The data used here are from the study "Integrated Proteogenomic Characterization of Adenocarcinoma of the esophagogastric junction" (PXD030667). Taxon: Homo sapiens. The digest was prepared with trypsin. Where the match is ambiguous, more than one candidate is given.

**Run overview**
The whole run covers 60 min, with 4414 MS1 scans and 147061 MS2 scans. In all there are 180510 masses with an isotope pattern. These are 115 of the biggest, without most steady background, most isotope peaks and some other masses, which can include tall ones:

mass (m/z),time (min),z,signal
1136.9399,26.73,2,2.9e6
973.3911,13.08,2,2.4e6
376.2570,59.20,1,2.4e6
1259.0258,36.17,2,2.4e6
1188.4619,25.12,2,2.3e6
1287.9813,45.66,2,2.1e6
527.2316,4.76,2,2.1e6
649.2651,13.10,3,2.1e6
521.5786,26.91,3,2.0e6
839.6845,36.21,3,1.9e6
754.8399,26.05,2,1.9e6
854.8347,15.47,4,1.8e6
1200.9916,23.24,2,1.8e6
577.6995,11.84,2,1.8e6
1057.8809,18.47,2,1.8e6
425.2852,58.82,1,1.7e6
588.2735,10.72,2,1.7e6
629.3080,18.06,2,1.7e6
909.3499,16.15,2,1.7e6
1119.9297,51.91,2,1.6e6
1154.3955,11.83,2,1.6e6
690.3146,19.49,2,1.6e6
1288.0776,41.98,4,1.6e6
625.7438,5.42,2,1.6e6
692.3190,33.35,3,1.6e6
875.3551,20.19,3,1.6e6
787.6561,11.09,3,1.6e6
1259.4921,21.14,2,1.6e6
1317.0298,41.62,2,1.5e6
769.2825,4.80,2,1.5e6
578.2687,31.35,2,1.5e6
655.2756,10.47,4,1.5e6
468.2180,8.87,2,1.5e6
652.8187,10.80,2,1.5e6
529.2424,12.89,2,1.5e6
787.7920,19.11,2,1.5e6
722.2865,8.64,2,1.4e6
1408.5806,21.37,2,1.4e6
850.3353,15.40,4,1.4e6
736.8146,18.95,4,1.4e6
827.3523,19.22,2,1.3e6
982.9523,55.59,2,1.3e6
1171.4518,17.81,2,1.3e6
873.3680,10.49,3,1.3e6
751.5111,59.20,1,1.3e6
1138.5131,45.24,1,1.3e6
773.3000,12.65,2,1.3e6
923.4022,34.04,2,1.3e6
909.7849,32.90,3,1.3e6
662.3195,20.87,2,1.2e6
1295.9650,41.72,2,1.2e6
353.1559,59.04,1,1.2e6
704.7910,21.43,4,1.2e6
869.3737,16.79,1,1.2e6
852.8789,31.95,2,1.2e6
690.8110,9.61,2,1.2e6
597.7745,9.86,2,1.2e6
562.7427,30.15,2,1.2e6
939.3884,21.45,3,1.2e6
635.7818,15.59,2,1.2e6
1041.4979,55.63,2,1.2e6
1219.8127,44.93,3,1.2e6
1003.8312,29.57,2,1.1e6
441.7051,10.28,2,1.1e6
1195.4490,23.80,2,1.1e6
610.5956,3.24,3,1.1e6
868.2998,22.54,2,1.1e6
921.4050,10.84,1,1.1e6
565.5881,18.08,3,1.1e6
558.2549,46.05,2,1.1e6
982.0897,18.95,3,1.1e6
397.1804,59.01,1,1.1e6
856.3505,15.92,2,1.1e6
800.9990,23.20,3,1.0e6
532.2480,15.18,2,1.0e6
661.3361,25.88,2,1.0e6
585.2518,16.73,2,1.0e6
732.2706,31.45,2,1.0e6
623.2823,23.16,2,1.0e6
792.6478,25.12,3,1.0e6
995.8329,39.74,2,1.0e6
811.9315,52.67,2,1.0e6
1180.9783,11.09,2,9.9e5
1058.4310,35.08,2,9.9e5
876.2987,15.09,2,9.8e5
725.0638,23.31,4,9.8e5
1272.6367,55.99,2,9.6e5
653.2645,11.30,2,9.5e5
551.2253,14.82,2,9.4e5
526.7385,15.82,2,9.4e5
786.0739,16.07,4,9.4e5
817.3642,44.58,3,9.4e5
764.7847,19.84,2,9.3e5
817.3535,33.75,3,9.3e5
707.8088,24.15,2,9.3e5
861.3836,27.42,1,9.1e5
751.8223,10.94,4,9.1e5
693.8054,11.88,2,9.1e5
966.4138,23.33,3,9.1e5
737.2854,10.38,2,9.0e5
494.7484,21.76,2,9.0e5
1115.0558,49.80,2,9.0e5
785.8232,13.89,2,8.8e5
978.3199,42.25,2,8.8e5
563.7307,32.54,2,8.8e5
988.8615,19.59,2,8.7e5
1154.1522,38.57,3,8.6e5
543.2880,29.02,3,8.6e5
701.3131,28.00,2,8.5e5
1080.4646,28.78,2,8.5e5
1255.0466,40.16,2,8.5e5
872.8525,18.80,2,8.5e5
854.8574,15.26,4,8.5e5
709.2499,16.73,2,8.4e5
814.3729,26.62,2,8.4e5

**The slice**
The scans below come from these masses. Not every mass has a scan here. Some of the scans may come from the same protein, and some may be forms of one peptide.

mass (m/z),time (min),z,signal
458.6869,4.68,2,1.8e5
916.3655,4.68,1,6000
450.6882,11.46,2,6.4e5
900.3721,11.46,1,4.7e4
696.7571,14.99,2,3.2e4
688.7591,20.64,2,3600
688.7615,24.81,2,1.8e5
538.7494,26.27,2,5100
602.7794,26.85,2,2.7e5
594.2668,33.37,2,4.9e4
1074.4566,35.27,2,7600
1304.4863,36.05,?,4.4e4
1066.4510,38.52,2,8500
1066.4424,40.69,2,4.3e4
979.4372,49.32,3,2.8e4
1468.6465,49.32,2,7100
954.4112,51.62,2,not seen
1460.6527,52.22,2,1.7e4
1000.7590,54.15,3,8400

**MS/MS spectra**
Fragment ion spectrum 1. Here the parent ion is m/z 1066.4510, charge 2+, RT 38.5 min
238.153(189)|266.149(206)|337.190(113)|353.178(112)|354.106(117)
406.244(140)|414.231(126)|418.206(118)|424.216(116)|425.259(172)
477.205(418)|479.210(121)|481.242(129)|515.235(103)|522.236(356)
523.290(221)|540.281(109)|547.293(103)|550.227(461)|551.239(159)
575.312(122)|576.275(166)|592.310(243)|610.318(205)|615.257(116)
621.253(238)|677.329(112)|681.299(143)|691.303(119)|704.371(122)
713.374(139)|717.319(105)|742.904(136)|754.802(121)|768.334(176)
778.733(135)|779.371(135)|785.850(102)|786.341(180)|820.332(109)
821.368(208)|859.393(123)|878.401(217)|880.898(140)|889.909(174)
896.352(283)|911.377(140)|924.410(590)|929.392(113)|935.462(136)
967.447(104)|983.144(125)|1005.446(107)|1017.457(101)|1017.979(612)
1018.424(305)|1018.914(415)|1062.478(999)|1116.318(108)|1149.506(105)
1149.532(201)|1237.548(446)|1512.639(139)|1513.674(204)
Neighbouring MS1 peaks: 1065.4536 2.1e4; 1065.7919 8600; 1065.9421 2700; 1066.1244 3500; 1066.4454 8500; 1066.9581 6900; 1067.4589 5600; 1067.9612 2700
Interpretation: VSS[Phospho]PVASGMSSPSGGSTVSFSH [85%]
Peaks accounted for:
| m/z | ion |
|---|---|
| 353.178 | b4-H3PO4 |
| 354.106 | b3 |
| 477.205 | y4 |
| 523.290 | b6-H3PO4 |
| 550.227 | b5 |
| 576.275 | y5 |
| 610.318 | b7-H3PO4 |
| 621.253 | b6 |
| 677.329 | y6 |
| 821.368 | y8 |
| 878.401 | y9 |
| 880.898 | y19-H2O 2+ |
| 889.909 | y19 2+ |
| 896.352 | b9 |
| 924.410 | y20-H3PO4 2+ |
| 1017.457 | precursor-H3PO4 2+ |
| 1062.478 | y11 |
| 1149.506 | y12 |

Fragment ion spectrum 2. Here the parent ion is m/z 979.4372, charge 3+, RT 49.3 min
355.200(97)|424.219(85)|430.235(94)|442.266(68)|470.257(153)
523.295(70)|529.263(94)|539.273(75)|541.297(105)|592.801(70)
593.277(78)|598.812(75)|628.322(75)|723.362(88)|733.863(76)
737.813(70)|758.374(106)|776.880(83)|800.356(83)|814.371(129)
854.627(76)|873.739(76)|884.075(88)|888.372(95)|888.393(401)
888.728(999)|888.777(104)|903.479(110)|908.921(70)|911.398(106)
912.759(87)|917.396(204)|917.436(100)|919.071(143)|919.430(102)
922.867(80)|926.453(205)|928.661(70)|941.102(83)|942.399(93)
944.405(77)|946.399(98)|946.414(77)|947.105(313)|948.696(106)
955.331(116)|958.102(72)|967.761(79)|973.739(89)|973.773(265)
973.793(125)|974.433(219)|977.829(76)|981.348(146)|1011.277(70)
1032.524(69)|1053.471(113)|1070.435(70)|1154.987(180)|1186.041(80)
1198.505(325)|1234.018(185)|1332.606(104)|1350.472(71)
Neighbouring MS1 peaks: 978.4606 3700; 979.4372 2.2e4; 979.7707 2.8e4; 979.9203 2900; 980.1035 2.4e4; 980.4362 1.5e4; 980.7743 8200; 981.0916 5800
Interpretation: VSSPVASGM[Oxidation]SSPSGGSTVSFSHT[Phospho]LPDFSK [15%]; or VSSPVASGM[Oxidation]SS[Phospho]PSGGSTVSFSHTLPDFSK [10%]; or VSSPVASGM[Oxidation]SSPSGGSTVSFS[Phospho]HTLPDFSK [10%]; or VSSPVASGM[Oxidation]SSPS[Phospho]GGSTVSFSHTLPDFSK [10%]
The peaks do not settle the modification site.
Fragments explained for the first candidate:
| m/z | ion |
|---|---|
| 442.266 | a5 |
| 470.257 | b5 |
| 523.295 | b6-H2O |
| 541.297 | b6 |
| 628.322 | b7 |
| 814.371 | b9-H2O |
| 888.393 | y26 3+ |
| 888.728 | y26 3+ M+1 |
| 917.396 | y17 2+ |
| 919.430 | b10 |
| 926.453 | y8-H3PO4 |
| 946.414 | y28 3+ |
| 958.102 | precursor-CH4SO 3+ |
| 973.773 | precursor-NH3 3+ |
| 1154.987 | y22 2+ |
| 1198.505 | y23 2+ |
| 1234.018 | y24 2+ |

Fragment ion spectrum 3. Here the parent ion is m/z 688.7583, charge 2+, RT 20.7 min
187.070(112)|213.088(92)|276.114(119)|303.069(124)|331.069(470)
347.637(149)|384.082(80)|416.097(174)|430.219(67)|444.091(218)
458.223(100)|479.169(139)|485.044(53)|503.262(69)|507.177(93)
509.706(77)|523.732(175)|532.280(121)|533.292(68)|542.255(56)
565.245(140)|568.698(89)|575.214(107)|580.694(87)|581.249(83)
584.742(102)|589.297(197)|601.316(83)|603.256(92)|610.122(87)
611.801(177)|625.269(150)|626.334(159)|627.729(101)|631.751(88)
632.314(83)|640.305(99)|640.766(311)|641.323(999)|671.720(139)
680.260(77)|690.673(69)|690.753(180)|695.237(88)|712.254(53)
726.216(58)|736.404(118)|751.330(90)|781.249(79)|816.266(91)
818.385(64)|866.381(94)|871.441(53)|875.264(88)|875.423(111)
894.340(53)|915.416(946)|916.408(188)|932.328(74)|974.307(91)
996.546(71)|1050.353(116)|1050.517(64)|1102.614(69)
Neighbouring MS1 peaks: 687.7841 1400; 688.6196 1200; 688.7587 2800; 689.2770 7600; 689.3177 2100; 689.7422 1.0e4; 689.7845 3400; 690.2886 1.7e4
Interpretation: Y[Phospho]SMPDNSPETR [80%]; or YS[Phospho]MPDNSPETR [10%]
The peaks do not settle the modification site.
Fragments explained for the first candidate:
| m/z | ion |
|---|---|
| 331.069 | b2 |
| 523.732 | y9 2+ |
| 589.297 | y5 |
| 875.264 | b7 |
| 915.416 | y8 |

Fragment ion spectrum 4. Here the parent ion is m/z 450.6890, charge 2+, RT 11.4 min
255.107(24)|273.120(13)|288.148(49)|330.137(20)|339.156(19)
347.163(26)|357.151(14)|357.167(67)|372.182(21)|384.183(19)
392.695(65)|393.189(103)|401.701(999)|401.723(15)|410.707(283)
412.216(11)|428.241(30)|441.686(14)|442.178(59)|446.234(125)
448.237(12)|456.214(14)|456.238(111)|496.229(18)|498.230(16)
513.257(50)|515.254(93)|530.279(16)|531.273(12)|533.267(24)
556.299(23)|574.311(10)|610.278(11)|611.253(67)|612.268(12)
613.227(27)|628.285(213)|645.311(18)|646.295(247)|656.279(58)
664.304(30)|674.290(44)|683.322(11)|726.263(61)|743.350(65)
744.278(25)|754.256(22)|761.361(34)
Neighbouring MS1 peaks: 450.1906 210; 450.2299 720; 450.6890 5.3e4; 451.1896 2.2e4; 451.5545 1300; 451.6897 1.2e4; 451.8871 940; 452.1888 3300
Interpretation: RMS[Phospho]VGDR [99%]
Peaks accounted for:
| m/z | ion |
|---|---|
| 273.120 | y2-NH3 |
| 288.148 | b2 |
| 330.137 | y3-NH3 |
| 347.163 | y3 |
| 357.167 | b3-H3PO4 |
| 401.701 | precursor-H3PO4 2+ |
| 441.686 | precursor-H2O 2+ |
| 442.178 | precursor-NH3 2+ |
| 446.234 | y4 |
| 456.238 | b4-H3PO4 |
| 513.257 | b5-H3PO4 |
| 515.254 | y5-H3PO4 |
| 613.227 | y5 |
| 628.285 | b6-H3PO4 |
| 646.295 | y6-H3PO4 |
| 726.263 | b6 |
| 744.278 | y6 |

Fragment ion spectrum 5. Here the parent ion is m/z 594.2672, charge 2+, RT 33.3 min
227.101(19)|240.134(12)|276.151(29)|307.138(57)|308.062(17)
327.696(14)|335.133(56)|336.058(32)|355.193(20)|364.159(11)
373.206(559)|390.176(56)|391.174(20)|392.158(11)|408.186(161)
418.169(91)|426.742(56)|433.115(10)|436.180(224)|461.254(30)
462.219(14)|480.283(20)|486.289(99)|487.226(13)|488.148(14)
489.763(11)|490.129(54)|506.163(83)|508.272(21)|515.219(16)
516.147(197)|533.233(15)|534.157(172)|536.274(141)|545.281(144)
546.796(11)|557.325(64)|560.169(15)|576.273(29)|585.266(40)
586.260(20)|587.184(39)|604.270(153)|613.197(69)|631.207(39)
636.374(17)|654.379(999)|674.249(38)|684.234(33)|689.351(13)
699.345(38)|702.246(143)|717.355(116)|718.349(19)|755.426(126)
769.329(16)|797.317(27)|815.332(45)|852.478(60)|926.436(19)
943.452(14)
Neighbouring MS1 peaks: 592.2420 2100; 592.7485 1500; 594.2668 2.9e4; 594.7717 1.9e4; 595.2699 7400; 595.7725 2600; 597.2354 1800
Interpretation: [Gln->pyro-Glu]-QGS[Phospho]PTPALPEK [99%]
Peaks accounted for:
| m/z | ion |
|---|---|
| 227.101 | int. PE |
| 276.151 | y2 |
| 308.062 | a3 |
| 327.696 | y6 2+ |
| 335.133 | b4-H3PO4 |
| 336.058 | b3 |
| 355.193 | y3-H2O |
| 373.206 | y3 |
| 426.742 | y8 2+ |
| 433.115 | b4 |
| 436.180 | b5-H3PO4 |
| 461.254 | y9-H3PO4 2+ |
| 486.289 | y4 |
| 489.763 | y10-H3PO4 2+ |
| 506.163 | a5 |
| 508.272 | int. PALPE |
| 516.147 | b5-H2O |
| 533.233 | b6-H3PO4 |
| 534.157 | b5 |
| 545.281 | precursor-H3PO4 2+ |
| 557.325 | y5 |
| 585.266 | precursor-H2O 2+ |
| 604.270 | b7-H3PO4 |
| 613.197 | b6-H2O |
| 631.207 | b6 |
| 636.374 | y6-H2O |
| 654.379 | y6 |
| 674.249 | a7 |
| 684.234 | b7-H2O |
| 702.246 | b7 |
| 717.355 | b8-H3PO4 |
| 755.426 | y7 |
| 797.317 | b8-H2O |
| 815.332 | b8 |
| 852.478 | y8 |
| 943.452 | b10-H3PO4 |

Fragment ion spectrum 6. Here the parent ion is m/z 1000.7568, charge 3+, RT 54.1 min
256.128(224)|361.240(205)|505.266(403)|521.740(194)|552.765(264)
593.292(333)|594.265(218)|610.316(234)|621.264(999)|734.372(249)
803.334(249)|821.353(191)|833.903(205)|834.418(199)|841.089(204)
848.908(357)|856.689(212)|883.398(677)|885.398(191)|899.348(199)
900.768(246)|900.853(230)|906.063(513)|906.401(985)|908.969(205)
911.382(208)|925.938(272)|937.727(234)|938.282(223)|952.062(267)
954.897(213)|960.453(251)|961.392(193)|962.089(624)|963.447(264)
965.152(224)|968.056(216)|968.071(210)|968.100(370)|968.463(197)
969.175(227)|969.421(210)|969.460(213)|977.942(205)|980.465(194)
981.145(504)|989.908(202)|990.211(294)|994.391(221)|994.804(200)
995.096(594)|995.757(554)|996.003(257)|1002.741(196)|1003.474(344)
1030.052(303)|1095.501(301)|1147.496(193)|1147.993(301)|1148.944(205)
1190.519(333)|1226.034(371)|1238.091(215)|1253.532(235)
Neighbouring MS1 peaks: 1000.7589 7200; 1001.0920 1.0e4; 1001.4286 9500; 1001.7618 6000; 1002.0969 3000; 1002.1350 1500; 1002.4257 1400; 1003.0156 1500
Interpretation: VSS[Phospho]PVASGMSS[Phospho]PSGGSTVSFSHTLPDFSK [50%]; or VSS[Phospho]PVASGMS[Phospho]SPSGGSTVSFSHTLPDFSK [15%]; or VS[Phospho]SPVASGMSS[Phospho]PSGGSTVSFSHTLPDFSK [10%]
The peaks do not settle the modification site.
Fragments explained for the first candidate:
| m/z | ion |
|---|---|
| 256.128 | b3-H3PO4 |
| 593.292 | y5 |
| 610.316 | b7-H3PO4 |
| 621.264 | b6 |
| 833.903 | y16 2+ |
| 885.398 | b10-H3PO4 |
| 925.938 | y18 2+ |
| 960.453 | y19-H3PO4 2+ |
| 968.100 | precursor-H3PO4 3+ |
| 995.096 | precursor-NH3 3+ |
| 1190.519 | y23 2+ |
| 1226.034 | y24 2+ |

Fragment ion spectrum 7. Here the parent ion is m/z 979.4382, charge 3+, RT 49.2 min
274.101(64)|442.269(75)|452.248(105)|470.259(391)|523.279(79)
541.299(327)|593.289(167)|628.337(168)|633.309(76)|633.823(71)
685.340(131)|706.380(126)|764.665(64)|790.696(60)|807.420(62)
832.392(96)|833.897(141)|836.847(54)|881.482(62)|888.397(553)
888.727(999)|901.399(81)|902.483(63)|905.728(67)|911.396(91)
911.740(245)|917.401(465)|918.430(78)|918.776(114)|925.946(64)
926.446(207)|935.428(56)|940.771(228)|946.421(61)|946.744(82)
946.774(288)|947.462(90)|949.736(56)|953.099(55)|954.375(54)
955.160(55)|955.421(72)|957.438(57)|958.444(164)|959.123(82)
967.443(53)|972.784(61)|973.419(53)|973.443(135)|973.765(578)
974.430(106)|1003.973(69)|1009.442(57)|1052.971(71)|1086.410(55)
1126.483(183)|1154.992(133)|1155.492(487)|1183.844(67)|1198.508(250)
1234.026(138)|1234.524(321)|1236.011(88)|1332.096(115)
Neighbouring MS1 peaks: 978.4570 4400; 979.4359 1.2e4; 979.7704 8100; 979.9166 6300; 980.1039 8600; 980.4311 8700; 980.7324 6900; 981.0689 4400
Interpretation: VSSPVASGM[Oxidation]SS[Phospho]PSGGSTVSFSHTLPDFSK [80%]; or VSSPVASGM[Oxidation]S[Phospho]SPSGGSTVSFSHTLPDFSK [5%]
The peaks do not settle the modification site.
Fragments explained for the first candidate:
| m/z | ion |
|---|---|
| 442.269 | a5 |
| 452.248 | b5-H2O |
| 470.259 | b5 |
| 523.279 | b6-H2O |
| 541.299 | b6 |
| 593.289 | y5 |
| 628.337 | b7 |
| 633.309 | y11 2+ |
| 685.340 | b8 |
| 706.380 | y6 |
| 807.420 | y7 |
| 832.392 | b9 |
| 833.897 | y16 2+ |
| 888.397 | y26 3+ |
| 888.727 | y26 3+ M+1 |
| 901.399 | b10-H2O |
| 917.401 | y27 3+ |
| 925.946 | y18 2+ |
| 946.421 | y28 3+ |
| 946.774 | precursor-H3PO4 3+ |
| 973.443 | precursor-H2O 3+ |
| 973.765 | precursor-NH3 3+ |
| 1003.973 | y20-H3PO4 2+ |
| 1009.442 | y19 2+ |
| 1052.971 | y20 2+ |
| 1086.410 | b11 |
| 1126.483 | y21 2+ |
| 1154.992 | y22 2+ |
| 1198.508 | y23 2+ |
| 1234.026 | y24 2+ |
| 1234.524 | y24 2+ M+1 |
| 1332.096 | y26 2+ |

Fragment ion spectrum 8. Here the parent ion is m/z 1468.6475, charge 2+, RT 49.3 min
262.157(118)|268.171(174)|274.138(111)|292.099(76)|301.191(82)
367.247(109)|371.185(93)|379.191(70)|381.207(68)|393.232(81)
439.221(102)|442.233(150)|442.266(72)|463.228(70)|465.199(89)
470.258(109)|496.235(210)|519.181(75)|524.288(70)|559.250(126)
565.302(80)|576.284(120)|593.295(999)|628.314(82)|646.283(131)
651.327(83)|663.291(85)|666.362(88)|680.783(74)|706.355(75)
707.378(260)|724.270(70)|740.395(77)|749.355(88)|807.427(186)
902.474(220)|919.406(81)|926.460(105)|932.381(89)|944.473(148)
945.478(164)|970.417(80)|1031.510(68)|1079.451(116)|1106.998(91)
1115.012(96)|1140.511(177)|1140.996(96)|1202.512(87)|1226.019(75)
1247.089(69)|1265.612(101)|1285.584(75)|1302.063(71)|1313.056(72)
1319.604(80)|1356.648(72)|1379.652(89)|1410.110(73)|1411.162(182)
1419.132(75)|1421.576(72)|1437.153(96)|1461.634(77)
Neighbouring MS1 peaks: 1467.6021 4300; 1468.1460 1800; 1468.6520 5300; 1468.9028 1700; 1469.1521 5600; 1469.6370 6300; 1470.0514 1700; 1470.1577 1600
Interpretation: VSSPVASGM[Oxidation]SS[Phospho]PSGGSTVSFSHTLPDFSK [25%]; or VSSPVASGM[Oxidation]SSPSGGS[Phospho]TVSFSHTLPDFSK [20%]; or VSSPVAS[Phospho]GM[Oxidation]SSPSGGSTVSFSHTLPDFSK [15%]; or VSSPVASGM[Oxidation]SSPS[Phospho]GGSTVSFSHTLPDFSK [15%]
The peaks do not settle the modification site.
Fragments explained for the first candidate:
| m/z | ion |
|---|---|
| 274.138 | b3 |
| 371.185 | b4 |
| 381.207 | y3 |
| 442.266 | a5 |
| 470.258 | b5 |
| 496.235 | y4 |
| 559.250 | int. PVASGM[Oxidation] |
| 593.295 | y5 |
| 628.314 | b7 |
| 807.427 | y7 |
| 919.406 | b10 |
| 926.460 | y8-H2O |
| 944.473 | y8 |
| 945.478 | y8 M+1 |
| 1031.510 | y9 |
| 1265.612 | y11 |
| 1410.110 | y28-H2O 2+ |
| 1419.132 | y28 2+ |

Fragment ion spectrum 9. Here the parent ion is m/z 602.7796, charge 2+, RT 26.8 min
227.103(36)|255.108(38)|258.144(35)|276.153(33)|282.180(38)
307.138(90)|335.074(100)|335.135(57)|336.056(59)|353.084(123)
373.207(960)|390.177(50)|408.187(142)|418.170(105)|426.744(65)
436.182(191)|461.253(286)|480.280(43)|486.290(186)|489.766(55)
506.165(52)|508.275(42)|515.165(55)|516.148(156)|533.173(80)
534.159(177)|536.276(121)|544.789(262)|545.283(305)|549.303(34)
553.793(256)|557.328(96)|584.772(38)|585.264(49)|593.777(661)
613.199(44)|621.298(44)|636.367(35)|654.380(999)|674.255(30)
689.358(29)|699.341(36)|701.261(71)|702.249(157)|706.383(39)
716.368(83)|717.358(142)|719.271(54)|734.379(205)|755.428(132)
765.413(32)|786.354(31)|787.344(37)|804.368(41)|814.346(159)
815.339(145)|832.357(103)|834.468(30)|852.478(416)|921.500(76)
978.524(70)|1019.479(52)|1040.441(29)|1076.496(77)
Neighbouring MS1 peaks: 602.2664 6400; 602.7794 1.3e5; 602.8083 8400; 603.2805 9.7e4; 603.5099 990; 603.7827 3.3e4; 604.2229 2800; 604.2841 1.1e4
Relative to scan 5, the neutral mass is about 17.02 Da heavier. Shared peaks include scan 5's y2, y3, y4, y5, y6, y7, y8 and y8 2+. Moved by the same mass: scan 5's b3 to 353.084, b7 to 719.271, b8 to 832.357.
Interpretation: QGS[Phospho]PTPALPEK [99%]
Peaks accounted for:
| m/z | ion |
|---|---|
| 227.103 | int. PE |
| 255.108 | b3-H3PO4 |
| 258.144 | y2-H2O |
| 276.153 | y2 |
| 282.180 | int. PAL |
| 335.074 | b3-H2O |
| 336.056 | b3-NH3 |
| 353.084 | b3 |
| 373.207 | y3 |
| 426.744 | y8 2+ |
| 461.253 | y9-H3PO4 2+ |
| 480.280 | int. PTPAL |
| 486.290 | y4 |
| 489.766 | y10-H3PO4 2+ |
| 508.275 | int. PALPE |
| 533.173 | b5-H2O |
| 534.159 | b5-NH3 |
| 553.793 | precursor-H3PO4 2+ |
| 557.328 | y5 |
| 593.777 | precursor-H2O 2+ |
| 621.298 | b7-H3PO4 |
| 636.367 | y6-H2O |
| 654.380 | y6 |
| 701.261 | b7-H2O |
| 702.249 | b7-NH3 |
| 719.271 | b7 |
| 734.379 | b8-H3PO4 |
| 755.428 | y7 |
| 814.346 | b8-H2O |
| 832.357 | b8 |
| 834.468 | y8-H2O |
| 852.478 | y8 |
| 921.500 | y9-H3PO4 |
| 978.524 | y10-H3PO4 |
| 1019.479 | y9 |
| 1040.441 | b10-H2O |
| 1076.496 | y10 |

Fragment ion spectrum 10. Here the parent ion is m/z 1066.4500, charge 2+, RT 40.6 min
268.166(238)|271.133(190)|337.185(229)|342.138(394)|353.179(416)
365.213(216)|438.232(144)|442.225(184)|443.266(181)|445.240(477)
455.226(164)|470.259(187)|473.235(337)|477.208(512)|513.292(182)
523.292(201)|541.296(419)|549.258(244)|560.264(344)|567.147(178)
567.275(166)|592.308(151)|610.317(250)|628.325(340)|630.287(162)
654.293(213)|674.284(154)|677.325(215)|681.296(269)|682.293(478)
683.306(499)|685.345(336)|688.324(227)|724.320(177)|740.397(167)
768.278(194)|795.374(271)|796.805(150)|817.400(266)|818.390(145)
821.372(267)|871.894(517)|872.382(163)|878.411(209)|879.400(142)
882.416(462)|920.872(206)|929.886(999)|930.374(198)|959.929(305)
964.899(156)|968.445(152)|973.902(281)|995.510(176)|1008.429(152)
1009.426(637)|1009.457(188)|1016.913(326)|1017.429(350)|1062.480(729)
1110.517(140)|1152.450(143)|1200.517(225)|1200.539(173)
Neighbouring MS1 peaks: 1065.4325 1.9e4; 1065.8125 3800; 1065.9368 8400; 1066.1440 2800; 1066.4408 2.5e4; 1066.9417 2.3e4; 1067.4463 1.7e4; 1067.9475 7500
Same precursor as scan 1, but 2 min later. A modification may sit on another residue here, which would move the fragments between the two sites. Shared peaks include scan 1's y4, y6, y8, y9 and y11.
Interpretation: VSSPVASGMSS[Phospho]PSGGSTVSFSH [75%]; or VSSPVASGMS[Phospho]SPSGGSTVSFSH [20%]
The peaks do not settle the modification site.
Fragments explained for the first candidate:
| m/z | ion |
|---|---|
| 268.166 | int. PVA |
| 353.179 | b4-H2O |
| 470.259 | b5 |
| 477.208 | y4 |
| 523.292 | b6-H2O |
| 541.296 | b6 |
| 610.317 | b7-H2O |
| 628.325 | b7 |
| 677.325 | y6 |
| 685.345 | b8 |
| 821.372 | y8 |
| 878.411 | y9 |
| 920.872 | y19-H2O 2+ |
| 929.886 | y19 2+ |
| 1016.913 | y21 2+ |
| 1062.480 | y11 |

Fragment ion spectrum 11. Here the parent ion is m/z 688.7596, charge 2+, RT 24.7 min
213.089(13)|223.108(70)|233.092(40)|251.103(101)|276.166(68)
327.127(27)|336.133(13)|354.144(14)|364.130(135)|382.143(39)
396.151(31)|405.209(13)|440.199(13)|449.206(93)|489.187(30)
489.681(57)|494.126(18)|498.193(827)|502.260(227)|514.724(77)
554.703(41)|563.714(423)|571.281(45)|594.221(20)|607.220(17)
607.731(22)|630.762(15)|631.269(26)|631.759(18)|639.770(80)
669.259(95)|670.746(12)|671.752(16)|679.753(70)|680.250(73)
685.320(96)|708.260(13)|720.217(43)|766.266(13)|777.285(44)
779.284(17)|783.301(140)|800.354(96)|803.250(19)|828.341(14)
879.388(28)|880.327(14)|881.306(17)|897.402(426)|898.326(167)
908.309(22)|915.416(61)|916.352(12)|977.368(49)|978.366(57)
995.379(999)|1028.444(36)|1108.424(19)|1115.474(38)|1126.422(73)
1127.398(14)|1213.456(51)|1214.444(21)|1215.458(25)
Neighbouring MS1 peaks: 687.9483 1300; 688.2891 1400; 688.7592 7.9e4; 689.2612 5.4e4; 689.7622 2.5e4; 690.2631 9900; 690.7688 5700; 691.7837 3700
Interpretation: YSMPDNS[Phospho]PETR [99%]
Peaks accounted for:
| m/z | ion |
|---|---|
| 213.089 | int. PD |
| 223.108 | a2 |
| 233.092 | b2-H2O |
| 251.103 | b2 |
| 276.166 | y2 |
| 327.127 | int. PDN |
| 354.144 | a3 |
| 364.130 | b3-H2O |
| 382.143 | b3 |
| 405.209 | y3 |
| 449.206 | y8-H3PO4 2+ |
| 489.187 | y8-H2O 2+ |
| 489.681 | y8-NH3 2+ |
| 494.126 | int. PDNS[Phospho] |
| 498.193 | y8 2+ |
| 502.260 | y4 |
| 514.724 | y9-H3PO4 2+ |
| 554.703 | y9-H2O 2+ |
| 563.714 | y9 2+ |
| 571.281 | y5-H3PO4 |
| 594.221 | b5 |
| 639.770 | precursor-H3PO4 2+ |
| 669.259 | y5 |
| 679.753 | precursor-H2O 2+ |
| 680.250 | precursor-NH3 2+ |
| 685.320 | y6-H3PO4 |
| 708.260 | b6 |
| 720.217 | int. PDNS[Phospho]PE |
| 777.285 | b7-H3PO4 |
| 783.301 | y6 |
| 800.354 | y7-H3PO4 |
| 881.306 | y7-NH3 |
| 897.402 | y8-H3PO4 |
| 898.326 | y7 |
| 977.368 | y8-H2O |
| 978.366 | y8-H2O M+1 |
| 995.379 | y8 |
| 1028.444 | y9-H3PO4 |
| 1115.474 | y10-H3PO4 |
| 1126.422 | y9 |
| 1213.456 | y10 |

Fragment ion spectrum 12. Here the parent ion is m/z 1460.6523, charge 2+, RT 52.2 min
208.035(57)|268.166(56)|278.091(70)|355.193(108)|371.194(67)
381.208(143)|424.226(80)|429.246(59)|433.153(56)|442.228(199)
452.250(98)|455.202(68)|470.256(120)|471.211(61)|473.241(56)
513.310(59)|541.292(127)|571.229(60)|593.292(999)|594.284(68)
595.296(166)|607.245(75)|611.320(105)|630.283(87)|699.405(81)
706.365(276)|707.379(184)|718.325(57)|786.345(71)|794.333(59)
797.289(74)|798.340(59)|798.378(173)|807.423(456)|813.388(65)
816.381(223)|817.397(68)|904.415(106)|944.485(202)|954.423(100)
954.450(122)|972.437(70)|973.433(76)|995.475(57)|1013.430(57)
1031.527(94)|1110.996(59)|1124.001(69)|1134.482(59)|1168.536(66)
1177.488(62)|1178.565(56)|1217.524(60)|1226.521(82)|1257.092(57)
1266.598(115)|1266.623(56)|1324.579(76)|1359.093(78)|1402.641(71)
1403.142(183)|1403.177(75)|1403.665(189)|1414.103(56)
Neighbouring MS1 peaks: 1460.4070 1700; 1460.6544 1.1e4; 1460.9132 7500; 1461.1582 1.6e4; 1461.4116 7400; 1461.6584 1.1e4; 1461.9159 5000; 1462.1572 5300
Interpretation: VSSPVASGMSSPSGGSTVS[Phospho]FSHTLPDFSK [30%]; or VSSPVASGMSS[Phospho]PSGGSTVSFSHTLPDFSK [25%]; or VSSPVASGMSSPSGGS[Phospho]TVSFSHTLPDFSK [10%]; or VSSPVASGMSSPSGGST[Phospho]VSFSHTLPDFSK [5%]
The peaks do not settle the modification site.
Fragments explained for the first candidate:
| m/z | ion |
|---|---|
| 355.193 | int. SPVA |
| 371.194 | b4 |
| 381.208 | y3 |
| 452.250 | b5-H2O |
| 470.256 | b5 |
| 541.292 | b6 |
| 593.292 | y5 |
| 706.365 | y6 |
| 798.378 | b9-H2O |
| 807.423 | y7 |
| 816.381 | b9 |
| 944.485 | y8 |
| 972.437 | b11-H2O |
| 973.433 | b11-H2O M+1 |
| 1031.527 | y9 |
| 1178.565 | y10 |
| 1217.524 | y24-NH3 2+ |
| 1359.093 | y27-NH3 2+ |

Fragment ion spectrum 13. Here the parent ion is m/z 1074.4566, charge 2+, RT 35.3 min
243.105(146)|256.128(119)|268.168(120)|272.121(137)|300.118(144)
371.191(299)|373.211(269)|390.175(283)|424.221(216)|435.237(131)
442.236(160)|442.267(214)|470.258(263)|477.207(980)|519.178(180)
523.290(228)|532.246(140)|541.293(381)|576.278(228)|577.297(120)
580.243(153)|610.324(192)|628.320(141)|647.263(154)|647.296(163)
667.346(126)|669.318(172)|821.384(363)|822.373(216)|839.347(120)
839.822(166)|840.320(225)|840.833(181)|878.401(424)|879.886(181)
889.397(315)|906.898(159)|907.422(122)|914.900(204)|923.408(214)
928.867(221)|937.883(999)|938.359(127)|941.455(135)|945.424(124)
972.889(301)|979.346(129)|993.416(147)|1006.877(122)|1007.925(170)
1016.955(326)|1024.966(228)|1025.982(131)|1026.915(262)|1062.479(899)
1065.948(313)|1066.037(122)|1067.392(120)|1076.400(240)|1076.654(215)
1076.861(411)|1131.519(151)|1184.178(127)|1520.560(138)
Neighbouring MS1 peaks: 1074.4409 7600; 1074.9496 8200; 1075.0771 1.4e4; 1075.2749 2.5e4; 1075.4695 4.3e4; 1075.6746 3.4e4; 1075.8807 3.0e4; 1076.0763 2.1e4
Compared with scan 1, this peptide measures about 16.01 Da heavier. Recurring here: scan 1's y4, y5, y8, y9 and y11.
Interpretation: VSSPVASGM[Oxidation]SS[Phospho]PSGGSTVSFSH [85%]; or VSSPVASGM[Oxidation]S[Phospho]SPSGGSTVSFSH [10%]
The peaks do not settle the modification site.
Fragments explained for the first candidate:
| m/z | ion |
|---|---|
| 243.105 | y2 |
| 256.128 | b3-H2O |
| 272.121 | int. SSP |
| 371.191 | b4 |
| 390.175 | y3 |
| 442.267 | a5 |
| 470.258 | b5 |
| 477.207 | y4 |
| 523.290 | b6-H2O |
| 541.293 | b6 |
| 576.278 | y5 |
| 610.324 | b7-H2O |
| 628.320 | b7 |
| 667.346 | b8-H2O |
| 821.384 | y8 |
| 839.822 | y17 2+ |
| 840.320 | y17 2+ M+1 |
| 878.401 | y9 |
| 928.867 | y19-H2O 2+ |
| 937.883 | y19 2+ |
| 1062.479 | y11 |
| 1065.948 | precursor-NH3 2+ |
| 1131.519 | y12-H3PO4 |
| 1520.560 | y15 |

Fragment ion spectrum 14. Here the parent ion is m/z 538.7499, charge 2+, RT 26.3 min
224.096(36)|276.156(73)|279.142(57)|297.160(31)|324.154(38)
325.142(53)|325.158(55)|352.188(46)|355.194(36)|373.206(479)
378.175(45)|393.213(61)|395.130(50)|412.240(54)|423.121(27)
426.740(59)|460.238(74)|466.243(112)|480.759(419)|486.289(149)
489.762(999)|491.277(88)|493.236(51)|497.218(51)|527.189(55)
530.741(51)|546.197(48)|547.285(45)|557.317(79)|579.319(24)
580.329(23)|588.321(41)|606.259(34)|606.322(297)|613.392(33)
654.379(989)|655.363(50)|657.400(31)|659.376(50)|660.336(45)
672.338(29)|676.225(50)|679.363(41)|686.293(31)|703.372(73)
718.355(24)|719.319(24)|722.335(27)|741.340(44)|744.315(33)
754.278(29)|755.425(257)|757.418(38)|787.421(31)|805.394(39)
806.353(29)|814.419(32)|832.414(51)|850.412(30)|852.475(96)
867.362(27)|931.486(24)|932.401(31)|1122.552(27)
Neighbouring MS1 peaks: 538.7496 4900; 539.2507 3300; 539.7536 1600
Compared with scan 9, this peptide measures about 128.06 Da lighter. Shared peaks include scan 9's y2, y3, y4, y5, y6, y7, y8 and y8 2+.
Interpretation: GS[Phospho]PTPALPEK [99%]
Peaks accounted for:
| m/z | ion |
|---|---|
| 276.156 | y2 |
| 355.194 | y3-H2O |
| 373.206 | y3 |
| 395.130 | a4 |
| 423.121 | b4 |
| 426.740 | y8 2+ |
| 486.289 | y4 |
| 489.762 | precursor-H3PO4 2+ |
| 493.236 | b6-H3PO4 |
| 557.317 | y5 |
| 606.322 | b7-H3PO4 |
| 654.379 | y6 |
| 686.293 | b7-H2O |
| 703.372 | b8-H3PO4 |
| 755.425 | y7 |
| 832.414 | b9-H3PO4 |
| 852.475 | y8 |

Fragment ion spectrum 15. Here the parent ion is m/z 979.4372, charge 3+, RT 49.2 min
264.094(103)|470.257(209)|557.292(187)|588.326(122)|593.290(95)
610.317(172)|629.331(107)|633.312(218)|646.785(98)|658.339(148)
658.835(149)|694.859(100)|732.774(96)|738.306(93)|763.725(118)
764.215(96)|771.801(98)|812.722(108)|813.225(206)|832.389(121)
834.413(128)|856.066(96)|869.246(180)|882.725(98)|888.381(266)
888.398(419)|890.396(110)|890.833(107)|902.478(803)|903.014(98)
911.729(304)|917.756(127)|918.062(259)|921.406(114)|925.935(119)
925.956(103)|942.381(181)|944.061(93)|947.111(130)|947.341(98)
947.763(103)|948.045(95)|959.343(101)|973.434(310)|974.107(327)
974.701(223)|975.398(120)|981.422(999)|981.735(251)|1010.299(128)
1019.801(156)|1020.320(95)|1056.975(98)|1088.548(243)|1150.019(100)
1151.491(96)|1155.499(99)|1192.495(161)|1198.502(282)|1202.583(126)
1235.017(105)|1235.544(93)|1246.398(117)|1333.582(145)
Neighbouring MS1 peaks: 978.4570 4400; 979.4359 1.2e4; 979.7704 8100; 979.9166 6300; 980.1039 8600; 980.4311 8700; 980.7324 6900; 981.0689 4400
Interpretation: VSSPVASGM[Oxidation]SS[Phospho]PSGGSTVSFSHTLPDFSK [35%]; or VSSPVASGM[Oxidation]S[Phospho]SPSGGSTVSFSHTLPDFSK [5%]
The peaks do not settle the modification site.
Fragments explained for the first candidate:
| m/z | ion |
|---|---|
| 470.257 | b5 |
| 593.290 | y5 |
| 610.317 | b7-H2O |
| 633.312 | y11 2+ |
| 832.389 | b9 |
| 888.398 | y26 3+ |
| 925.956 | y18 2+ |
| 973.434 | precursor-H2O 3+ |
| 1198.502 | y23 2+ |

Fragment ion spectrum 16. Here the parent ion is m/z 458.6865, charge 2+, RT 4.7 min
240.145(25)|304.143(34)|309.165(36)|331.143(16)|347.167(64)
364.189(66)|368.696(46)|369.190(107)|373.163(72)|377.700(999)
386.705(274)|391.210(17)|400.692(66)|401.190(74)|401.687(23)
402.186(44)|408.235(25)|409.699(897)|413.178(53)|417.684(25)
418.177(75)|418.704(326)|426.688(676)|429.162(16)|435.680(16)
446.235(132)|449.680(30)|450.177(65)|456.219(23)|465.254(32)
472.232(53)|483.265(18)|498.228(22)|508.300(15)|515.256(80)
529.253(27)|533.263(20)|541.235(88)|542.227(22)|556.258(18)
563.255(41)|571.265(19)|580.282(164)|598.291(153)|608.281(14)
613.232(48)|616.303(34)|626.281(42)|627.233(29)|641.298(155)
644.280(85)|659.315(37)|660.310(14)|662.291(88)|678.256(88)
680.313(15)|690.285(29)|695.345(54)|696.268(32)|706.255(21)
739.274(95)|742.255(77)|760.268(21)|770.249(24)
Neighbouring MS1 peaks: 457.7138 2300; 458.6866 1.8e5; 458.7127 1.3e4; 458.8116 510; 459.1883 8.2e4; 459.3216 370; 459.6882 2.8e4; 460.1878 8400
Compared with scan 4, the neutral mass is about 16.00 Da heavier. The peaks in common include that scan's y3, y4 and y5. Moved by the same mass: scan 4's b2 to 304.143, b6 to 742.255, y6 to 760.268.
Interpretation: RM[Oxidation]S[Phospho]VGDR [99%]
Peaks accounted for:
| m/z | ion |
|---|---|
| 240.145 | b2-CH4SO |
| 304.143 | b2 |
| 347.167 | y3 |
| 373.163 | b3-H3PO4 |
| 409.699 | precursor-H3PO4 2+ |
| 426.688 | precursor-CH4SO 2+ |
| 446.235 | y4 |
| 449.680 | precursor-H2O 2+ |
| 450.177 | precursor-NH3 2+ |
| 472.232 | b4-H3PO4 |
| 515.256 | y5-H3PO4 |
| 529.253 | b5-H3PO4 |
| 613.232 | y5 |
| 627.233 | b5 |
| 644.280 | b6-H3PO4 |
| 662.291 | y6-H3PO4 |
| 678.256 | b6-CH4SO |
| 696.268 | y6-CH4SO |
| 742.255 | b6 |
| 760.268 | y6 |

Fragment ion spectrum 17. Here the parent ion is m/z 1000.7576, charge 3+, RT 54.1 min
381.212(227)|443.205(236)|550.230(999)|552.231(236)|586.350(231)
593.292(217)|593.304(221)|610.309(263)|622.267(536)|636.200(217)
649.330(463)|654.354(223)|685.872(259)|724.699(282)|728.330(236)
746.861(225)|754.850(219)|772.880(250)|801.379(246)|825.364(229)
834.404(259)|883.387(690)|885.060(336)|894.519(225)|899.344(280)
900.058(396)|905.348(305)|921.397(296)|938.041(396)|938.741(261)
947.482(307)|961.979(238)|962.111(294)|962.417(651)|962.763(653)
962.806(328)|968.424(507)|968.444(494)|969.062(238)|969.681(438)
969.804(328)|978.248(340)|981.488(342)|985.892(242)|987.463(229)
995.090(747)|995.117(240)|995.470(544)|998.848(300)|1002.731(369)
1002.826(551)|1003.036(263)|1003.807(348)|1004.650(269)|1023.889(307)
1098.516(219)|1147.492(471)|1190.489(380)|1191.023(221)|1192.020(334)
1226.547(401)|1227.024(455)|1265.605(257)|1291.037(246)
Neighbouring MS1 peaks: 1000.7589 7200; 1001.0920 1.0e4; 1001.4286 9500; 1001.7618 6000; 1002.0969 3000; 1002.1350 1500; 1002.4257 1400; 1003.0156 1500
Interpretation: VSS[Phospho]PVASGMSS[Phospho]PSGGSTVSFSHTLPDFSK [15%]; or VSS[Phospho]PVASGMS[Phospho]SPSGGSTVSFSHTLPDFSK [5%]; or VSS[Phospho]PVASGMSSPS[Phospho]GGSTVSFSHTLPDFSK [5%]
The peaks do not settle the modification site.
Fragments explained for the first candidate:
| m/z | ion |
|---|---|
| 381.212 | y3 |
| 550.230 | b5 |
| 593.292 | y5 |
| 610.309 | b7-H3PO4 |
| 995.090 | precursor-NH3 3+ |
| 1190.489 | y23 2+ |
| 1265.605 | y11 |

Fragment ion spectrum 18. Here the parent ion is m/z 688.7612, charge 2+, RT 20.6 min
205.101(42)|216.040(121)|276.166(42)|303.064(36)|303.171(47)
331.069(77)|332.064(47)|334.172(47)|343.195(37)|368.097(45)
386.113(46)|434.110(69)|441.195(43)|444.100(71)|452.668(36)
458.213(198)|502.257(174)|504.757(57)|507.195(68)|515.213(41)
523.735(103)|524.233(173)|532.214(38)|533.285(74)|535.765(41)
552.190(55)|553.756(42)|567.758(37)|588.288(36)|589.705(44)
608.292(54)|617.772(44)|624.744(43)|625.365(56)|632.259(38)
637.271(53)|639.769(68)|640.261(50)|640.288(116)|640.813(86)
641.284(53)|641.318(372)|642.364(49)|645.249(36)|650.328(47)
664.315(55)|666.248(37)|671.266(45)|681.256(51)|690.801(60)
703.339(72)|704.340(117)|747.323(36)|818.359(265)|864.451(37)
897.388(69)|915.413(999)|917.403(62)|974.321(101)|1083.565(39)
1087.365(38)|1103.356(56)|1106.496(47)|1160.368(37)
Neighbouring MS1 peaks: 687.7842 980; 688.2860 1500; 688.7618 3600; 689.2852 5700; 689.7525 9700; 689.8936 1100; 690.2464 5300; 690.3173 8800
Interpretation: YS[Phospho]MPDNSPETR [75%]; or Y[Phospho]SMPDNSPETR [20%]
The peaks do not settle the modification site.
Fragments explained for the first candidate:
| m/z | ion |
|---|---|
| 276.166 | y2 |
| 331.069 | b2 |
| 434.110 | a3 |
| 444.100 | b3-H2O |
| 458.213 | y8 2+ |
| 502.257 | y4 |
| 515.213 | y9-NH3 2+ |
| 523.735 | y9 2+ |
| 639.769 | precursor-H3PO4 2+ |
| 703.339 | y6 |
| 818.359 | y7 |
| 915.413 | y8 |

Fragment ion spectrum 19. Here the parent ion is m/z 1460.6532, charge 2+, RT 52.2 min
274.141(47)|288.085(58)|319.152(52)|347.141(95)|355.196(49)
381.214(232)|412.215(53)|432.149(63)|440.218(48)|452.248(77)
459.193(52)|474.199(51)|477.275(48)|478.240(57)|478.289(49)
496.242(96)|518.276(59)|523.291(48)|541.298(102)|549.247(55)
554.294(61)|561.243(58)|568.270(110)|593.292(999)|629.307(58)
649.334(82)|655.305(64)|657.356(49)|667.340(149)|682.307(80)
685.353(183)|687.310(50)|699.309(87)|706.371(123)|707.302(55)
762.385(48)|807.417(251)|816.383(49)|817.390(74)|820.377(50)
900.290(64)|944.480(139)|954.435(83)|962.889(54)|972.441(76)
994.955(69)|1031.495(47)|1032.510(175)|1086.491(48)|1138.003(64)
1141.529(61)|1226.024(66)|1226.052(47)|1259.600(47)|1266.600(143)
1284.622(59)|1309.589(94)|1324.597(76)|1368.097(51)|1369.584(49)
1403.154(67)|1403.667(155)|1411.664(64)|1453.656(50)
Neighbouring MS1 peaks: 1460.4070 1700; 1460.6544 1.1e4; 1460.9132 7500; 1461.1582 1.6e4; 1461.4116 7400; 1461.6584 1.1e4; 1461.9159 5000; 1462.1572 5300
Interpretation: VSSPVASGMSS[Phospho]PSGGSTVSFSHTLPDFSK [30%]; or VSSPVASGMSSPSGGSTVS[Phospho]FSHTLPDFSK [20%]; or VSSPVASGMSSPSGGS[Phospho]TVSFSHTLPDFSK [10%]; or VSSPVASGMSSPSGGST[Phospho]VSFSHTLPDFSK [5%]
The peaks do not settle the modification site.
Fragments explained for the first candidate:
| m/z | ion |
|---|---|
| 274.141 | b3 |
| 355.196 | int. SPVA |
| 381.214 | y3 |
| 412.215 | int. PVASG |
| 452.248 | b5-H2O |
| 496.242 | y4 |
| 523.291 | b6-H2O |
| 541.298 | b6 |
| 593.292 | y5 |
| 657.356 | a8 |
| 667.340 | b8-H2O |
| 685.353 | b8 |
| 706.371 | y6 |
| 807.417 | y7 |
| 816.383 | b9 |
| 944.480 | y8 |
| 972.441 | b11-H3PO4 |
| 1031.495 | y9 |
| 1138.003 | y22-H2O 2+ |
| 1141.529 | y23-H3PO4 2+ |
| 1226.024 | y24 2+ |
| 1411.664 | precursor-H3PO4 2+ |

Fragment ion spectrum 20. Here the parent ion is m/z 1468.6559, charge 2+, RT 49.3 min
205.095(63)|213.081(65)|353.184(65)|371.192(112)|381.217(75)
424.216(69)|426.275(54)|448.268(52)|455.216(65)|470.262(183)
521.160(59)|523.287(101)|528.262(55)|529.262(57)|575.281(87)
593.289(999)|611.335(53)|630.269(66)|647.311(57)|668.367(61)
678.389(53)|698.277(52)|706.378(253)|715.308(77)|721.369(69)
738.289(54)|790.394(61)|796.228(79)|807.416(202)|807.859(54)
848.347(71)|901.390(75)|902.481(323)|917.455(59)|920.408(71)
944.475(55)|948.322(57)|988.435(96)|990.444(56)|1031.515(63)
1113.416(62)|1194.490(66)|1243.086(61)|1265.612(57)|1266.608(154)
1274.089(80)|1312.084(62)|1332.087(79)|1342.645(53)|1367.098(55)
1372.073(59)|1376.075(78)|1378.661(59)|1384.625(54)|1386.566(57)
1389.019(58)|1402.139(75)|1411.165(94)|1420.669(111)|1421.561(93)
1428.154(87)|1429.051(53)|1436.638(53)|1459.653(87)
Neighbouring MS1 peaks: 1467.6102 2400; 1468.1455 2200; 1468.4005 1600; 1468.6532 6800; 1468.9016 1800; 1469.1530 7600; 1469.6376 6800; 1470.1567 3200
Interpretation: VSSPVASGM[Oxidation]SS[Phospho]PSGGSTVSFSHTLPDFSK [40%]; or VSSPVASGM[Oxidation]SSPSGGS[Phospho]TVSFSHTLPDFSK [15%]; or VSSPVASGM[Oxidation]S[Phospho]SPSGGSTVSFSHTLPDFSK [10%]; or VSSPVASGM[Oxidation]SSPS[Phospho]GGSTVSFSHTLPDFSK [10%]
The peaks do not settle the modification site.
Fragments explained for the first candidate:
| m/z | ion |
|---|---|
| 353.184 | b4-H2O |
| 371.192 | b4 |
| 381.217 | y3 |
| 470.262 | b5 |
| 523.287 | b6-H2O |
| 575.281 | y5-H2O |
| 593.289 | y5 |
| 706.378 | y6 |
| 790.394 | y7-NH3 |
| 807.416 | y7 |
| 944.475 | y8 |
| 988.435 | b11-H3PO4 |
| 1031.515 | y9 |
| 1265.612 | y11 |
| 1332.087 | y26 2+ |
| 1367.098 | y27-NH3 2+ |
| 1459.653 | precursor-H2O 2+ |

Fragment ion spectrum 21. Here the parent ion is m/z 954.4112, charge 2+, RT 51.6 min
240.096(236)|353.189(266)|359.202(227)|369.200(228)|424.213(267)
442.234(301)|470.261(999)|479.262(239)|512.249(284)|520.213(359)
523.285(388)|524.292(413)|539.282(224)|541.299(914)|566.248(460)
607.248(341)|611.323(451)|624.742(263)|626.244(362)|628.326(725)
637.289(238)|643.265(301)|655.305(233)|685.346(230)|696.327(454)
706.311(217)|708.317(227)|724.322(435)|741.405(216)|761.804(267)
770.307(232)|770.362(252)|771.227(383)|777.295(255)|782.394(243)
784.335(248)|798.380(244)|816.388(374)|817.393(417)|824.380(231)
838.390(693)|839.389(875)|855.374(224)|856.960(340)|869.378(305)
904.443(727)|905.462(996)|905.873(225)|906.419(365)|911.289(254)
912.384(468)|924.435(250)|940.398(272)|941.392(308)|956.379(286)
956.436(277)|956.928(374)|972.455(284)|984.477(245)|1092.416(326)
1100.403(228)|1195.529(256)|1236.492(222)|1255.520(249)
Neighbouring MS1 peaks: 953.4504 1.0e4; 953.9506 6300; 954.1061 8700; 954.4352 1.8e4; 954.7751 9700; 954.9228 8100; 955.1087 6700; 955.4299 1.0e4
Compared with scan 13, this peptide measures about 240.09 Da lighter. Recurring here: that scan's b5, b6 and b7.
Interpretation: VSSPVASGMSS[Phospho]PSGGSTVSF [75%]; or VSSPVASGMS[Phospho]SPSGGSTVSF [10%]
The peaks do not settle the modification site.
Fragments explained for the first candidate:
| m/z | ion |
|---|---|
| 470.261 | b5 |
| 523.285 | b6-H2O |
| 541.299 | b6 |
| 628.326 | b7 |
| 685.346 | b8 |
| 798.380 | b9-H2O |
| 816.388 | b9 |
| 838.390 | y9 |
| 972.455 | b11-H3PO4 |
| 1092.416 | y11 |
| 1236.492 | b13-H2O |

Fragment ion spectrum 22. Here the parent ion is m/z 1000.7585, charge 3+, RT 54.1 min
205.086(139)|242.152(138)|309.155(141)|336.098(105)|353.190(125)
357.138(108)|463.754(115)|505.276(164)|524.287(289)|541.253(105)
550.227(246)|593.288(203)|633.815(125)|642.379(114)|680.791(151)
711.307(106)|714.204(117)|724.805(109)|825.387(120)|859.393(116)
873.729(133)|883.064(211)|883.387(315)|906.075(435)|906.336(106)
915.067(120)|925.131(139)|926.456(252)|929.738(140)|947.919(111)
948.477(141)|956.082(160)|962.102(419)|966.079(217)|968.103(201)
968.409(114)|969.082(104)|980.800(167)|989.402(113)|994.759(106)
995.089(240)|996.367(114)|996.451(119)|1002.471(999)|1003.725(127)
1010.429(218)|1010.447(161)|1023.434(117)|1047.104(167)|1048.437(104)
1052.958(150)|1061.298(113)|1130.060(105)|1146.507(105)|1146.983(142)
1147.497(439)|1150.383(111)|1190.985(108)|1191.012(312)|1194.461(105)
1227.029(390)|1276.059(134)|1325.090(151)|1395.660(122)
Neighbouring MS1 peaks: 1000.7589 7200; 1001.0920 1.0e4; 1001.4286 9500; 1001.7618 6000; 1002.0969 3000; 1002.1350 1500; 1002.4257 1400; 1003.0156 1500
Interpretation: VSS[Phospho]PVASGMSS[Phospho]PSGGSTVSFSHTLPDFSK [15%]; or VSS[Phospho]PVASGMSSPSGGSTVSFSHT[Phospho]LPDFSK [5%]; or VSS[Phospho]PVASGMSSPSGGSTVSFS[Phospho]HTLPDFSK [5%]; or VSS[Phospho]PVASGMS[Phospho]SPSGGSTVSFSHTLPDFSK [5%]
The peaks do not settle the modification site.
Fragments explained for the first candidate:
| m/z | ion |
|---|---|
| 336.098 | b3-H2O |
| 550.227 | b5 |
| 593.288 | y5 |
| 825.387 | y16-NH3 2+ |
| 926.456 | y8-H2O |
| 968.103 | precursor-H3PO4 3+ |
| 994.759 | precursor-H2O 3+ |
| 995.089 | precursor-NH3 3+ |
| 1048.437 | b22-H3PO4 2+ |
| 1052.958 | y20 2+ |
| 1146.983 | y22 2+ |
| 1150.383 | b11 |

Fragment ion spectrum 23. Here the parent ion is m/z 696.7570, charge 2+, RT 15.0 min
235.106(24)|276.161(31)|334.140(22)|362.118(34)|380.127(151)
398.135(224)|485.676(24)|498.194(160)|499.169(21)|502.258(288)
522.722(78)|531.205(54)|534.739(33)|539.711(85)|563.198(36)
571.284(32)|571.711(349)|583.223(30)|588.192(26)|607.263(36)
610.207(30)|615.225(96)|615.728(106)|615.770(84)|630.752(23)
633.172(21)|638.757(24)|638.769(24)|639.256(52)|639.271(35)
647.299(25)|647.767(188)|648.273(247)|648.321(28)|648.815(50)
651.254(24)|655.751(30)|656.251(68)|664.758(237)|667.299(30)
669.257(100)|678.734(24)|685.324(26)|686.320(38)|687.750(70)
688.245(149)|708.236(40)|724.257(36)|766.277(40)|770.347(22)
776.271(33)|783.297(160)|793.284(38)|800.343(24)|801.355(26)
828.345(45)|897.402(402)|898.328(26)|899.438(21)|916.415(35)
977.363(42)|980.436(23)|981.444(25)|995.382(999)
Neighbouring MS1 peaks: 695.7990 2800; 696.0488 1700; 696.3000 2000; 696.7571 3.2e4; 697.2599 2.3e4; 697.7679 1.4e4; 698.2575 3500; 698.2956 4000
Relative to scan 11, this peptide measures about 15.99 Da heavier. Recurring here: scan 11's y2, y4, y5, y6, y7, y8 and y8 2+. Moved by the same mass, divided by the ion's charge: scan 11's b3 to 398.135, b5 to 610.207, b6 to 724.257, y9 2+ to 571.711.
Interpretation: YSM[Oxidation]PDNS[Phospho]PETR [99%]
Peaks accounted for:
| m/z | ion |
|---|---|
| 276.161 | y2 |
| 334.140 | b3-CH4SO |
| 380.127 | b3-H2O |
| 398.135 | b3 |
| 498.194 | y8 2+ |
| 502.258 | y4 |
| 522.722 | y9-H3PO4 2+ |
| 539.711 | y9-CH4SO 2+ |
| 563.198 | y9-NH3 2+ |
| 571.284 | y5-H3PO4 |
| 571.711 | y9 2+ |
| 583.223 | y10-CH4SO 2+ |
| 610.207 | b5 |
| 615.225 | y10 2+ |
| 615.728 | y10 2+ M+1 |
| 647.767 | precursor-H3PO4 2+ |
| 648.273 | precursor-H3PO4 2+ M+1 |
| 651.254 | y5-H2O |
| 664.758 | precursor-CH4SO 2+ |
| 669.257 | y5 |
| 685.324 | y6-H3PO4 |
| 687.750 | precursor-H2O 2+ |
| 688.245 | precursor-NH3 2+ |
| 724.257 | b6 |
| 766.277 | y6-NH3 |
| 783.297 | y6 |
| 793.284 | b7-H3PO4 |
| 800.343 | y7-H3PO4 |
| 897.402 | y8-H3PO4 |
| 898.328 | y7 |
| 977.363 | y8-H2O |
| 995.382 | y8 |

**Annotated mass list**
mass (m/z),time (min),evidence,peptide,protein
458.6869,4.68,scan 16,RM[Oxidation]S[Phospho]VGDR,TNS1
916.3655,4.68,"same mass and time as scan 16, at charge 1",RM[Oxidation]S[Phospho]VGDR,TNS1
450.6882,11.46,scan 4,RMS[Phospho]VGDR,TNS1
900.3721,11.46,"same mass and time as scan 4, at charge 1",RMS[Phospho]VGDR,TNS1
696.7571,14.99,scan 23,YSM[Oxidation]PDNS[Phospho]PETR,TNS1
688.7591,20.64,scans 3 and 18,Y[Phospho]SMPDNSPETR (site uncertain),TNS1
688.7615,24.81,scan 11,YSMPDNS[Phospho]PETR,TNS1
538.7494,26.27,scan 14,GS[Phospho]PTPALPEK,TNS1
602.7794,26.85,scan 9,QGS[Phospho]PTPALPEK,TNS1
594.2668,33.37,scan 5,[Gln->pyro-Glu]-QGS[Phospho]PTPALPEK,TNS1
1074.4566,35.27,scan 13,VSSPVASGM[Oxidation]SS[Phospho]PSGGSTVSFSH (site uncertain),TNS1
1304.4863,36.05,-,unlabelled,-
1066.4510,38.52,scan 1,VSS[Phospho]PVASGMSSPSGGSTVSFSH,TNS1
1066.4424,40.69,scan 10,VSSPVASGMSS[Phospho]PSGGSTVSFSH (site uncertain),TNS1
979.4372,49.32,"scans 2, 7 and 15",VSSPVASGM[Oxidation]SS[Phospho]PSGGSTVSFSHTLPDFSK (site uncertain),TNS1
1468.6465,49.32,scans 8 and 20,VSSPVASGM[Oxidation]SS[Phospho]PSGGSTVSFSHTLPDFSK (only a guess),"TNS1, if the peptide is right"
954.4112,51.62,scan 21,VSSPVASGMSS[Phospho]PSGGSTVSF (site uncertain),TNS1
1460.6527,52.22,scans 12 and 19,VSSPVASGMSS[Phospho]PSGGSTVSFSHTLPDFSK (only a guess),"TNS1, if the peptide is right"
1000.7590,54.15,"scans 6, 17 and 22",VSS[Phospho]PVASGMSS[Phospho]PSGGSTVSFSHTLPDFSK (only a guess),"TNS1, if the peptide is right"

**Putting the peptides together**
- Scans 1, 3, 4, 5, 7, 9, 10, 11, 13, 14, 16, 18, 21 and 23: 7 peptides of Tensin-1 (TNS1, Q9HBL0). These scans cover residues 1483-1493, 1495-1501 and 1515-1554 of its 1839 residues. Scans 2, 6, 8, 12, 15, 17, 19, 20 and 22 may belong here too.